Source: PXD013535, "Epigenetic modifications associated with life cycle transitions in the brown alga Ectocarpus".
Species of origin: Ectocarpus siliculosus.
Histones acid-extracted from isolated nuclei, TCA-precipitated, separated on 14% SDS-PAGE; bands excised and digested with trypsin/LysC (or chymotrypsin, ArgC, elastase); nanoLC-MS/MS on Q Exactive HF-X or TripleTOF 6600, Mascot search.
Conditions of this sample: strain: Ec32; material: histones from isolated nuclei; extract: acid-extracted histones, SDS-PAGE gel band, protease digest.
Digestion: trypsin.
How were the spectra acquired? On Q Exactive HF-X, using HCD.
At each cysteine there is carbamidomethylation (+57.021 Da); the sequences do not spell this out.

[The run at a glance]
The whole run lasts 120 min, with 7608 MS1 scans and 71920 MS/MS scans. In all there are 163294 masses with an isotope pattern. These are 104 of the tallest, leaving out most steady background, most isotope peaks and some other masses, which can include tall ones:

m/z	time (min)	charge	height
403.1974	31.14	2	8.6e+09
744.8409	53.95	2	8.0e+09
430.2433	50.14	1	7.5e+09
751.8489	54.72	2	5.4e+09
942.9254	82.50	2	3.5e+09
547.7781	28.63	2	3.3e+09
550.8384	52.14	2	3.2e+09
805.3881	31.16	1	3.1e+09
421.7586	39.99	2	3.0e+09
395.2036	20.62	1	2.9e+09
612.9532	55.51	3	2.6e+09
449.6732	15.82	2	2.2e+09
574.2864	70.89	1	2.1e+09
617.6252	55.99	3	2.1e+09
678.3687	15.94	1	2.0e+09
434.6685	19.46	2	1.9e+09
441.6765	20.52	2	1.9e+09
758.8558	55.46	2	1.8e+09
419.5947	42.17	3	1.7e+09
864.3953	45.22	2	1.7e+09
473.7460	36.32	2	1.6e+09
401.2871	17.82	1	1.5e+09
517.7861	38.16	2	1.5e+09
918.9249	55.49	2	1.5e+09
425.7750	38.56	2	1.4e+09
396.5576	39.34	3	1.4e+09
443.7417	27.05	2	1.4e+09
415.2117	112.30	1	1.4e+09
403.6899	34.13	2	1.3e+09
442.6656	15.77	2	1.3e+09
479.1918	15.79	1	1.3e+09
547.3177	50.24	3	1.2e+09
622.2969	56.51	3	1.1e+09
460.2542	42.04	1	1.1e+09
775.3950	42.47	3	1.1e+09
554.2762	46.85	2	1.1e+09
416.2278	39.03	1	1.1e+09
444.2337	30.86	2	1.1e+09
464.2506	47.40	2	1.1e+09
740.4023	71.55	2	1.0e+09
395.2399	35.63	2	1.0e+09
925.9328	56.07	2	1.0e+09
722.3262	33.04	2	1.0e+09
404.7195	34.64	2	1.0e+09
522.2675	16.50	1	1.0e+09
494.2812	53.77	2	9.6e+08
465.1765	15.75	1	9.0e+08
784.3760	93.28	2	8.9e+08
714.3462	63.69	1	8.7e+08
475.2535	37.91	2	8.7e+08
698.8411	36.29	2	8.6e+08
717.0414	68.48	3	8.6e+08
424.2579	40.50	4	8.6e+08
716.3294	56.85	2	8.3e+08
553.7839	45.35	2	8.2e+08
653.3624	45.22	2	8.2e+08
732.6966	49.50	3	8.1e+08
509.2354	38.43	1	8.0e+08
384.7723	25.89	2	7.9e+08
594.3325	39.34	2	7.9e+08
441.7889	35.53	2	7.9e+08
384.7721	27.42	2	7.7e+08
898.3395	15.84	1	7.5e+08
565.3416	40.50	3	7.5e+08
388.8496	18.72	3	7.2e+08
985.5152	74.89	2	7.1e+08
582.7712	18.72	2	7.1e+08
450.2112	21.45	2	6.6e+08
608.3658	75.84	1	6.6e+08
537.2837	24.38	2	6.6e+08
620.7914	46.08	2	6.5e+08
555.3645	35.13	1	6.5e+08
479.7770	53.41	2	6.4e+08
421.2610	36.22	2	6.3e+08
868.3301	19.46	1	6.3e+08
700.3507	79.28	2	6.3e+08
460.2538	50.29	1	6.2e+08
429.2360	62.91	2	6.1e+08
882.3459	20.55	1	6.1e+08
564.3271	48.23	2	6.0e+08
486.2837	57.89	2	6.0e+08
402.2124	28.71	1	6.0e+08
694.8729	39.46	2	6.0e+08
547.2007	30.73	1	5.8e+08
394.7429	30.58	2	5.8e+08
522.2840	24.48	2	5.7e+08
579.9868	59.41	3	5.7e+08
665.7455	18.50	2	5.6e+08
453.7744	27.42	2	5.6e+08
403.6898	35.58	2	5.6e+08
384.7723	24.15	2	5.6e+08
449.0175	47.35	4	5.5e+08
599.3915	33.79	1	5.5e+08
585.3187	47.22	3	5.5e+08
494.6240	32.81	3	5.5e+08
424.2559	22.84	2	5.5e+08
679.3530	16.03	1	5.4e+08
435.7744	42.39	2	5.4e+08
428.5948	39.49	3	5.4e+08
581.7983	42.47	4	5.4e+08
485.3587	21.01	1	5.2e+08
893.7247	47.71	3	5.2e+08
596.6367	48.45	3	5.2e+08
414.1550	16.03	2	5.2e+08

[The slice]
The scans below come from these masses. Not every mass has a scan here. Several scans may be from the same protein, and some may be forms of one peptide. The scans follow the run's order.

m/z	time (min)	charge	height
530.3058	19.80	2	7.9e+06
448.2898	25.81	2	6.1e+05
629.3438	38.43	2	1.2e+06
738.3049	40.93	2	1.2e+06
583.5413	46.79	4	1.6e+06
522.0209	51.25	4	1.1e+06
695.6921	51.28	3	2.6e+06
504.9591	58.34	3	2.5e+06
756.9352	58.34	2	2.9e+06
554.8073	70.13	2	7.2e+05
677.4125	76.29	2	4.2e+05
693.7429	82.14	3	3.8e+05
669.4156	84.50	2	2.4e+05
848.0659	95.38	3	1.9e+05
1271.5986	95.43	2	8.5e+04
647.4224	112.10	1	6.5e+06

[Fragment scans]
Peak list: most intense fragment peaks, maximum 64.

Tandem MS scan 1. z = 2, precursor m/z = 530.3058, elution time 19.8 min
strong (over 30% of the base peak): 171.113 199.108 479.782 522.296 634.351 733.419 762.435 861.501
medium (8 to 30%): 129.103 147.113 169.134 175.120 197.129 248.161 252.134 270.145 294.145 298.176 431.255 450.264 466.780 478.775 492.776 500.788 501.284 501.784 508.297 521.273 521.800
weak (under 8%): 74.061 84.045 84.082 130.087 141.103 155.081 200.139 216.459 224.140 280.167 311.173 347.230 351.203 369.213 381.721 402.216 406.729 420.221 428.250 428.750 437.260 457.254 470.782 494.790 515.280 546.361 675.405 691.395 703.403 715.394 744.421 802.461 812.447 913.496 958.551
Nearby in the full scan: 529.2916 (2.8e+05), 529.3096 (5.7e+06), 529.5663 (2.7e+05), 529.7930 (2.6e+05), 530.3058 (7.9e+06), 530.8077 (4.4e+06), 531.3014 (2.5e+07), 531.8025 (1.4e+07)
Proposed peptide: TPVSTRASLK, probability 0.90
Annotated peaks: 74.06 [a(1)] | 130.09 [y(1)-NH3] | 147.11 [y(1)] | 171.11 [a(2)] | 199.11 [b(2)] | 280.17 [b(3)-H2O] | 298.18 [b(3)] | 347.23 [y(3)] | 381.72 [y(7) 2+] | 431.26 [y(8) 2+] | 457.25 [b(9) 2+] | 470.78 [y(9)-H2O 2+] | 479.78 [y(9) 2+] | 521.80 [precursor-NH3 2+] | 675.41 [y(6)] | 744.42 [y(7)-H2O] | 762.44 [y(7)] | 861.50 [y(8)] | 913.50 [b(9)] | 958.55 [y(9)]

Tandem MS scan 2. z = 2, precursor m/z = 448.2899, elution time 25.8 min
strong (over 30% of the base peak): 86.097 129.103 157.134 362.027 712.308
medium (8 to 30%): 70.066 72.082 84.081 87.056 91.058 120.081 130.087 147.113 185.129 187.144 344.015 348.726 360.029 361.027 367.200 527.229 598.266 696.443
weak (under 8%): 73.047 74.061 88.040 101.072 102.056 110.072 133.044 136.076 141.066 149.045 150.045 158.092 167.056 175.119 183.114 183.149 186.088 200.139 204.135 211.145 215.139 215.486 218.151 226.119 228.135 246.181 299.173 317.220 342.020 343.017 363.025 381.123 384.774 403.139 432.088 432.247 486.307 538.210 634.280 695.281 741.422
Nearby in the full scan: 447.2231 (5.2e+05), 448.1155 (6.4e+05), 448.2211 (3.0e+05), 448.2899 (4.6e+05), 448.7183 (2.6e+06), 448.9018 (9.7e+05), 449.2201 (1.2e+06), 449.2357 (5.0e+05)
Proposed peptide: KAPLITPR, probability 0.80
Annotated peaks: 70.07 [immonium P] | 74.06 [immonium T] | 84.08 [immonium K-NH3] | 86.10 [immonium L/I] | 158.09 [y(1)-NH3] | 175.12 [y(1)] | 183.11 [b(2)-NH3] | 200.14 [b(2)] | 348.73 [y(6) 2+] | 486.31 [y(4)] | 696.44 [y(6)]

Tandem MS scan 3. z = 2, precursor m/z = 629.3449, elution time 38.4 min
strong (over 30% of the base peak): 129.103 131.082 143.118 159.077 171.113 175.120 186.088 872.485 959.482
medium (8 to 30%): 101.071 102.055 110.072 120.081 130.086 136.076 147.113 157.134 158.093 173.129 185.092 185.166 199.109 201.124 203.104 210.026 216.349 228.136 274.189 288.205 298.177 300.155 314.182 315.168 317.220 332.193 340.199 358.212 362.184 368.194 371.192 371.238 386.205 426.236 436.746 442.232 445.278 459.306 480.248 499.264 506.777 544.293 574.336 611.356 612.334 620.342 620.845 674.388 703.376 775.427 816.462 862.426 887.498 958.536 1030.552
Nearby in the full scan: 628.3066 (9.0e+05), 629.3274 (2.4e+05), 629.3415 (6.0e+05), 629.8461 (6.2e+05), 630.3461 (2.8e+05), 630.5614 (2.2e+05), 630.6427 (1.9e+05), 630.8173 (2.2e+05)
Proposed peptide: GGLGTPTTTTPVR, probability 0.98
Annotated peaks: 158.09 [y(1)-NH3] | 175.12 [y(1)] | 228.14 [b(3)] | 274.19 [y(2)] | 298.18 [internal TPV] | 300.16 [internal TPT] | 358.21 [a(5)] | 368.19 [b(5)-H2O] | 371.24 [y(3)] | 386.21 [b(5)] | 436.75 [y(8) 2+] | 506.78 [y(10)-H2O 2+] | 620.34 [precursor-H2O 2+] | 620.85 [precursor-H2O 2+ iso1] | 674.39 [y(6)] | 775.43 [y(7)] | 872.49 [y(8)] | 1030.55 [y(10)]

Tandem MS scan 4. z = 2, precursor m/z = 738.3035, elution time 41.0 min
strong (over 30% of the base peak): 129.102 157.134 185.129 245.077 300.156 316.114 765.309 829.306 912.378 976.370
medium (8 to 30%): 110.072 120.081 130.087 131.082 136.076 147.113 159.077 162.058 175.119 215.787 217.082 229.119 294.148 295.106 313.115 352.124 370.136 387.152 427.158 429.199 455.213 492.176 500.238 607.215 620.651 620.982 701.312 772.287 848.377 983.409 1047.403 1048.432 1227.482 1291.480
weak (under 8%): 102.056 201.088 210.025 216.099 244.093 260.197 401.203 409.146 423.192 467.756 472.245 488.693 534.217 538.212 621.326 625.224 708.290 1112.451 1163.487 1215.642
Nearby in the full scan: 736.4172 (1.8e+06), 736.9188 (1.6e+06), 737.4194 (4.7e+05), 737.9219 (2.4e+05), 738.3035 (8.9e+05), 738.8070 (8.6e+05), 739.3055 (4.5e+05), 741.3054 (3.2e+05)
Proposed peptide: AIDEAFGSM[Oxidation]DEM[Oxidation]K, probability 0.99
Annotated peaks: 102.06 [immonium E] | 120.08 [immonium F] | 129.10 [y(1)-H2O] | 130.09 [y(1)-NH3] | 147.11 [y(1)] | 157.13 [a(2)] | 185.13 [b(2)] | 294.15 [y(2)] | 300.16 [b(3)] | 316.11 [internal DEA] | 401.20 [a(4)] | 423.19 [y(3)] | 429.20 [b(4)] | 488.69 [y(8) 2+] | 500.24 [b(5)] | 538.21 [y(4)] | 708.29 [y(6)-CH4SO] | 765.31 [y(7)-CH4SO] | 772.29 [y(6)] | 829.31 [y(7)] | 912.38 [y(8)-CH4SO] | 976.37 [y(8)] | 983.41 [y(9)-CH4SO] | 1047.40 [y(9)] | 1112.45 [y(10)-CH4SO] | 1227.48 [y(11)-CH4SO] | 1291.48 [y(11)]

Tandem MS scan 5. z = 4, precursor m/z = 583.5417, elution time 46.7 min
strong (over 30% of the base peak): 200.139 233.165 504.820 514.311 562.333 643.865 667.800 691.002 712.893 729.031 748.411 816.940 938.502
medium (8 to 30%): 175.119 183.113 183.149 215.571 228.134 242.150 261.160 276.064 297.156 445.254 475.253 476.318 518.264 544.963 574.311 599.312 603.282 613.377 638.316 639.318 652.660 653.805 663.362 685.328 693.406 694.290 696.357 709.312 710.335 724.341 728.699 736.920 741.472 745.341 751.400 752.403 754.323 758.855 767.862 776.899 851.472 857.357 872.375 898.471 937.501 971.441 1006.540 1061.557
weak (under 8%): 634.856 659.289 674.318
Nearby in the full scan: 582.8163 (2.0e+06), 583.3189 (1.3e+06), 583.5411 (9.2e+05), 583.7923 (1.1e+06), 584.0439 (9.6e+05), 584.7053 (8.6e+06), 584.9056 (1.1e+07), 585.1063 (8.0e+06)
Proposed peptide: FLDCYHAVYRPVVEHAAQR, probability 0.99
Annotated peaks: 175.12 [y(1)] | 233.17 [a(2)] | 261.16 [b(2)] | 445.25 [y(4)] | 544.96 [y(14) 3+] | 599.31 [y(15) 3+] | 652.66 [y(16) 3+] | 663.36 [y(11) 2+] | 691.00 [y(17) 3+] | 712.89 [y(12) 2+] | 728.70 [y(18) 3+] | 729.03 [y(18) 3+ iso1] | 748.41 [y(13) 2+] | 816.94 [y(14) 2+] | 898.47 [y(15) 2+] | 1006.54 [y(9)]
Further peaks fit a co-eluting peptide: NISVLYAQEK (2+, m/z 582.82): 228.13 [b(2)] | 475.25 [y(4)] | 638.32 [y(5)] | 751.40 [y(6)] | 937.50 [y(8)]

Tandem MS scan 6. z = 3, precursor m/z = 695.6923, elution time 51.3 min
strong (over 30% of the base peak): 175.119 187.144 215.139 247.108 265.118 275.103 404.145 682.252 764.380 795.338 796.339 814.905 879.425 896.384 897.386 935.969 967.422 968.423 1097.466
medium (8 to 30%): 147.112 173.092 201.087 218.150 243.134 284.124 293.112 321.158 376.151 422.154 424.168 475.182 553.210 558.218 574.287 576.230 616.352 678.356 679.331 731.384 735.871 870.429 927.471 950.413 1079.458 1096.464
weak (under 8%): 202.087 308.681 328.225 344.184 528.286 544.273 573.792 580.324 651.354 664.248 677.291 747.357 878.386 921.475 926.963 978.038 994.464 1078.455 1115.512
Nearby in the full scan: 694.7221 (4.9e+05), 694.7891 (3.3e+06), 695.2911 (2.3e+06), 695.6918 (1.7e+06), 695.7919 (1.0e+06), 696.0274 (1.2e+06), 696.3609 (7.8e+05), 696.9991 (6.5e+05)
Proposed peptide: TLLETGLGYYKDDSPTRR, probability 0.99
Annotated peaks: 175.12 [y(1)] | 187.14 [a(2)] | 215.14 [b(2)] | 308.68 [y(5) 2+] | 328.23 [b(3)] | 344.18 [internal LET] | 616.35 [y(5)] | 679.33 [y(11) 2+] | 731.38 [y(6)] | 735.87 [y(12) 2+] | 764.38 [y(13) 2+] | 814.91 [y(14) 2+] | 870.43 [y(15)-H2O 2+] | 879.43 [y(15) 2+] | 926.96 [y(16)-H2O 2+] | 927.47 [y(16)-H2O 2+ iso1] | 935.97 [y(16) 2+]

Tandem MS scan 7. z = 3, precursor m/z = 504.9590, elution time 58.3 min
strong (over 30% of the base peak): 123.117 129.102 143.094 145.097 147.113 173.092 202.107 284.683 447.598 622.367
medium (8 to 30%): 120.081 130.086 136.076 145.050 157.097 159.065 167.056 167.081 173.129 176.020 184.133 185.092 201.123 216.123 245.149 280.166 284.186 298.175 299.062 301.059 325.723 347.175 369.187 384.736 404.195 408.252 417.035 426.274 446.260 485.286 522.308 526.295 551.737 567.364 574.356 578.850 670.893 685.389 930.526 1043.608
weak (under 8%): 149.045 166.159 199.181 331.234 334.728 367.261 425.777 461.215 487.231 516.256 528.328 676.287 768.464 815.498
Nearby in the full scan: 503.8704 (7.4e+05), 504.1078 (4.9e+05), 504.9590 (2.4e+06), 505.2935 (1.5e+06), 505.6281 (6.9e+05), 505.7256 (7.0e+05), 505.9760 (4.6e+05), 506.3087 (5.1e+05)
Proposed peptide: TAPSLLDLQKDAIK, probability 0.99
Annotated peaks: 129.10 [y(1)-H2O] | 130.09 [y(1)-NH3] | 145.10 [a(2)] | 147.11 [y(1)] | 173.09 [b(2)] | 280.17 [internal PSL-H2O] | 298.18 [internal PSL] | 331.23 [y(3)] | 408.25 [y(7) 2+] | 446.26 [y(4)] | 447.60 [y(12) 3+] | 522.31 [y(9) 2+] | 574.36 [y(5)] | 578.85 [y(10) 2+] | 622.37 [y(11) 2+] | 670.89 [y(12) 2+] | 685.39 [y(6)-NH3] | 815.50 [y(7)] | 930.53 [y(8)] | 1043.61 [y(9)]

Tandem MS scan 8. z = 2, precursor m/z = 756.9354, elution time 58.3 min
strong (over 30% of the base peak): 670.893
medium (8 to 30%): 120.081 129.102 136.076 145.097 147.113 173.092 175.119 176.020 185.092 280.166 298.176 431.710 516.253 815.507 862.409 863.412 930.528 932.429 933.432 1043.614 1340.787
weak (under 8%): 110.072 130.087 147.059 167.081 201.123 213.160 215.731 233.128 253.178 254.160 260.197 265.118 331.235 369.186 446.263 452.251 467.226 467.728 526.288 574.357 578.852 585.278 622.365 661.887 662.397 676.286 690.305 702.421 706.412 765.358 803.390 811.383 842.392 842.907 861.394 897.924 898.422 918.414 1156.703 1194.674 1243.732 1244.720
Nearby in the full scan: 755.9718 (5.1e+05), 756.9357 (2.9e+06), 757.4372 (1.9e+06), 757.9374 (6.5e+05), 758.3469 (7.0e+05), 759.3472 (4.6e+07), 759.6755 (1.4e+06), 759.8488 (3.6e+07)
Same neutral mass as scan 7, at another charge and at about the same time. The peaks in common include scan 7's y(4), y(5), y(7), y(8), y(9), y(10) 2+, y(11) 2+ and y(12) 2+.
Proposed peptide: TAPSLLDLQKDAIK, probability 0.99
Annotated peaks: 129.10 [y(1)-H2O] | 130.09 [y(1)-NH3] | 145.10 [a(2)] | 147.11 [y(1)] | 167.08 [internal PS-H2O] | 173.09 [b(2)] | 185.09 [internal PS] | 201.12 [internal SL] | 260.20 [y(2)] | 280.17 [internal PSL-H2O] | 298.18 [internal PSL] | 331.24 [y(3)] | 446.26 [y(4)] | 452.25 [b(5)-H2O] | 526.29 [internal PSLLD] | 574.36 [y(5)] | 578.85 [y(10) 2+] | 622.37 [y(11) 2+] | 661.89 [y(12)-H2O 2+] | 670.89 [y(12) 2+] | 702.42 [y(6)] | 706.41 [y(13) 2+] | 815.51 [y(7)] | 930.53 [y(8)] | 1043.61 [y(9)] | 1156.70 [y(10)] | 1243.73 [y(11)] | 1340.79 [y(12)]

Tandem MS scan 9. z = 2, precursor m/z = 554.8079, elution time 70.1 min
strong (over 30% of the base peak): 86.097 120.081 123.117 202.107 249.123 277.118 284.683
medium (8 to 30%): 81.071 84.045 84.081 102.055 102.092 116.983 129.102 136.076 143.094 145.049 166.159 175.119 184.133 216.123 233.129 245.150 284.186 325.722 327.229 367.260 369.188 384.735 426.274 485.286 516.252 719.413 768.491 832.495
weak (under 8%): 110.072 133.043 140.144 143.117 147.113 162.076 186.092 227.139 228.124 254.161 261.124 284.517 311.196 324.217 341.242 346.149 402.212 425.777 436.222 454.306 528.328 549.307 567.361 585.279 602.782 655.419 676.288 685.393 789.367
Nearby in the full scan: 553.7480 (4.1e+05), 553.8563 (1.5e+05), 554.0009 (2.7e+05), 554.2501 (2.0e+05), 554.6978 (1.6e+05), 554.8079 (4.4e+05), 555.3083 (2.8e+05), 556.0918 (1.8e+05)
Proposed peptide: FELGLLM[Oxidation]AAK, probability 0.99
Annotated peaks: 84.05 [immonium E-H2O] | 84.08 [immonium K-NH3] | 86.10 [immonium L/I] | 102.06 [immonium E] | 120.08 [immonium F] | 129.10 [y(1)-H2O] | 147.11 [y(1)] | 249.12 [a(2)] | 277.12 [b(2)] | 436.22 [y(4)] | 549.31 [y(5)] | 719.41 [y(7)] | 832.50 [y(8)]

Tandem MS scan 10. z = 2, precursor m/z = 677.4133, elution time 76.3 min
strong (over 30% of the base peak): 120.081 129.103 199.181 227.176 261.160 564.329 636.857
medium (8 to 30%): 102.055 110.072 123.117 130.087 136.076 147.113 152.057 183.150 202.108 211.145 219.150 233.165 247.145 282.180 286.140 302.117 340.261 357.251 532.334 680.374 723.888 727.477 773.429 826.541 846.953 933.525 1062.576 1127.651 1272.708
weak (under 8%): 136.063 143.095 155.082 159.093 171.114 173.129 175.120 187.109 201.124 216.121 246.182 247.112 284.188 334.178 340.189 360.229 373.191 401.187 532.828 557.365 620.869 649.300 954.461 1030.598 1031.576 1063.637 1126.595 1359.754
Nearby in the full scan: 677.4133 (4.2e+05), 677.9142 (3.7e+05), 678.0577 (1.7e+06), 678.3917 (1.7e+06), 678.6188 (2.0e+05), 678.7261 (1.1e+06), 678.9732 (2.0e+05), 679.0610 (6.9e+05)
Proposed peptide: ILPGM[Oxidation]VGISLPLK, probability 0.99
Annotated peaks: 129.10 [y(1)-H2O] | 130.09 [y(1)-NH3] | 147.11 [y(1)] | 199.18 [a(2)] | 227.18 [b(2)] | 302.12 [internal PGM[Oxidation]] | 357.25 [y(3)] | 401.19 [internal PGM[Oxidation]V] | 532.33 [y(11)-CH4SO 2+] | 557.37 [y(5)] | 564.33 [y(11) 2+] | 620.87 [y(12) 2+] | 727.48 [y(7)] | 826.54 [y(8)] | 1030.60 [y(10)] | 1127.65 [y(11)]
Further peaks fit a co-eluting peptide: IIIFVSSPIEDETKTLVK (3+, m/z 678.06): 246.18 [y(2)] | 340.26 [b(3)] | 933.53 [y(8)] | 1062.58 [y(9)] | 1272.71 [y(11)]

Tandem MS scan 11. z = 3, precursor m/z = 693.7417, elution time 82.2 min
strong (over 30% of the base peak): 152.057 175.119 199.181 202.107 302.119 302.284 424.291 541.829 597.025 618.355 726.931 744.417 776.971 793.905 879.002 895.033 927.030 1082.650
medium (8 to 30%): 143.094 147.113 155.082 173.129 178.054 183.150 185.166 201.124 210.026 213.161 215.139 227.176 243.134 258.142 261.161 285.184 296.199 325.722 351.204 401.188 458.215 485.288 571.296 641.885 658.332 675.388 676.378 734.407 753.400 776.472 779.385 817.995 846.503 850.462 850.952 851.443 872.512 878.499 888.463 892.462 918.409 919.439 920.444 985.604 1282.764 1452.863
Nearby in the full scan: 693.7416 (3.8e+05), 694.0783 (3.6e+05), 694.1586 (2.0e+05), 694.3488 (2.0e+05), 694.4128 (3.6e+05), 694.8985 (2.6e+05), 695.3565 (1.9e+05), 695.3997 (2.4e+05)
Compared with scan 10, this peptide measures about 725.39 Da heavier. Shared peaks include scan 10's b(2). Moved by the same mass, divided by the ion's charge: scan 10's y(1) to 872.51 (y(7) here), y(3) to 1082.65 (y(9) here), y(5) to 1282.76 (y(11) here), y(7) to 1452.86 (y(13) here), y(11) 2+ to 927.03 (y(17) 2+ here).
Proposed peptide: ILPGM[Oxidation]VGISLPLKGNLWVR, probability 0.99
Annotated peaks: 175.12 [y(1)] | 199.18 [a(2)] | 227.18 [b(2)] | 302.12 [internal PGM[Oxidation]] | 401.19 [internal PGM[Oxidation]V] | 541.83 [y(9) 2+] | 571.30 [internal PGM[Oxidation]VGI] | 618.36 [y(17) 3+] | 641.89 [y(11) 2+] | 744.42 [y(6)] | 776.47 [y(14) 2+] | 846.50 [y(16)-CH4SO 2+] | 872.51 [y(7)] | 878.50 [y(16) 2+] | 879.00 [y(16) 2+ iso1] | 895.03 [y(17)-CH4SO 2+] | 927.03 [y(17) 2+] | 985.60 [y(8)] | 1082.65 [y(9)] | 1282.76 [y(11)] | 1452.86 [y(13)]

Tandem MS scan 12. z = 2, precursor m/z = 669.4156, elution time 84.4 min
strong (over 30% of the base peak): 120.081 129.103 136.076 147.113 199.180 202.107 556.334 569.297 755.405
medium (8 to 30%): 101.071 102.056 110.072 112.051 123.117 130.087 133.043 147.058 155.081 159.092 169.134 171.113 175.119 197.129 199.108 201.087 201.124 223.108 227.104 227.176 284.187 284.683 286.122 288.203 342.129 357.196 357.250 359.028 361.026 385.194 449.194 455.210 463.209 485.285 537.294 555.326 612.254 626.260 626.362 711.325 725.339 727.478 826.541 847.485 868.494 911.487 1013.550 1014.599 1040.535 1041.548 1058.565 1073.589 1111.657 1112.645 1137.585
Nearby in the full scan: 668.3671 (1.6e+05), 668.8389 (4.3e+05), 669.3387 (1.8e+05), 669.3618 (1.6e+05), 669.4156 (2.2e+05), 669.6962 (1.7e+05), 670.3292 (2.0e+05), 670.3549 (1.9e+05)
Relative to scan 10, this peptide measures about 16.00 Da lighter. Recurring here: that scan's b(2), y(1), y(3), y(7) and y(8). Shifted by that mass, divided by the ion's charge: that scan's y(10) to 1014.60, y(11) to 1111.66, y(11) 2+ to 556.33.
Proposed peptide: ILPGMVGISLPLK, probability 0.99
Annotated peaks: 129.10 [y(1)-H2O] | 130.09 [y(1)-NH3] | 147.11 [y(1)] | 199.18 [a(2)] | 227.18 [b(2)] | 357.25 [y(3)] | 556.33 [y(11) 2+] | 727.48 [y(7)] | 826.54 [y(8)] | 868.49 [b(9)] | 1014.60 [y(10)] | 1111.66 [y(11)]

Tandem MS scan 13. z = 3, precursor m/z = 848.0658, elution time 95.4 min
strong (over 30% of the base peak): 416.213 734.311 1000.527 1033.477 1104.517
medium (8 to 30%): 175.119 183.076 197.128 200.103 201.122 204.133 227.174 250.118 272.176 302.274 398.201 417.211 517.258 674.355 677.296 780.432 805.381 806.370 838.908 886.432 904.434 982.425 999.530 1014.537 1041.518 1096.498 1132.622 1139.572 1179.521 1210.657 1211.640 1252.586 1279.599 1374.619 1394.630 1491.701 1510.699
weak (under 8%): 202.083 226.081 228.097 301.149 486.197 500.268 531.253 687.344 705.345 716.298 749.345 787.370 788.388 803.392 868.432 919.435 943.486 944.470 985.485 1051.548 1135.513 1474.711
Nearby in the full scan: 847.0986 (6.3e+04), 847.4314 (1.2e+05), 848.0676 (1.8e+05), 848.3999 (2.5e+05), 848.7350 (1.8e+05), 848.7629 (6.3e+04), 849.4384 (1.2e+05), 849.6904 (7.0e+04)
Proposed peptide: AQFGTTAAGVFGSGWAWLGCTPDGK, probability 0.90
Annotated peaks: 183.08 [b(2)-NH3] | 200.10 [b(2)] | 202.08 [internal GSG] | 204.13 [y(2)] | 301.15 [y(3)-H2O] | 398.20 [y(4)-H2O] | 416.21 [y(4)] | 517.26 [y(5)] | 677.30 [y(6)] | 716.30 [y(7)-H2O] | 734.31 [y(7)] | 787.37 [b(9)-H2O] | 805.38 [b(9)] | 886.43 [b(10)-H2O] | 1033.48 [y(9)] | 1104.52 [y(10)] | 1252.59 [b(14)] | 1491.70 [b(16)-H2O]

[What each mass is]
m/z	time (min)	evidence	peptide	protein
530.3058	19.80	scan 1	TPVSTRASLK	MSD
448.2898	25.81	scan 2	KAPLITPR (uncertain)	Uncharacterized protein (D8LQK9), if the peptide is right
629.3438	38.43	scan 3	GGLGTPTTTTPVR	Uncharacterized protein (D8LQK9)
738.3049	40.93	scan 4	AIDEAFGSM[Oxidation]DEM[Oxidation]K	MSD
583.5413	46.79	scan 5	FLDCYHAVYRPVVEHAAQR	Uncharacterized protein (D8LHQ3)
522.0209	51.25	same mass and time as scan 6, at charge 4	TLLETGLGYYKDDSPTRR	Uncharacterized protein (D8LHQ3)
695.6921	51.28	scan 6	TLLETGLGYYKDDSPTRR	Uncharacterized protein (D8LHQ3)
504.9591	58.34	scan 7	TAPSLLDLQKDAIK	MSD
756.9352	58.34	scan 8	TAPSLLDLQKDAIK	MSD
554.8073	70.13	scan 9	FELGLLM[Oxidation]AAK	Uncharacterized protein (D8LHQ3)
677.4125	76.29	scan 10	ILPGM[Oxidation]VGISLPLK	Uncharacterized protein (D8LHQ3)
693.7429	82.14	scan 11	ILPGM[Oxidation]VGISLPLKGNLWVR	Uncharacterized protein (D8LHQ3)
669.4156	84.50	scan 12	ILPGMVGISLPLK	Uncharacterized protein (D8LHQ3)
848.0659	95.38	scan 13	AQFGTTAAGVFGSGWAWLGCTPDGK	MSD
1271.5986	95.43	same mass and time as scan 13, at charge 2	AQFGTTAAGVFGSGWAWLGCTPDGK	MSD
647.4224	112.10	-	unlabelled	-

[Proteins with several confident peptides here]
- Scans 1, 4, 7, 8 and 13: 4 peptides of Superoxide dismutase [Fe] (MSD, D7G8P0). These scans cover residues 37-46, 137-150 and 186-223 of its 300 residues.
- Scans 5, 6, 9, 10, 11 and 12: 5 peptides of Uncharacterized protein (Esi_0198_0026, D8LHQ3). These scans cover residues 99-117, 135-144, 150-168 and 176-193 of its 331 residues.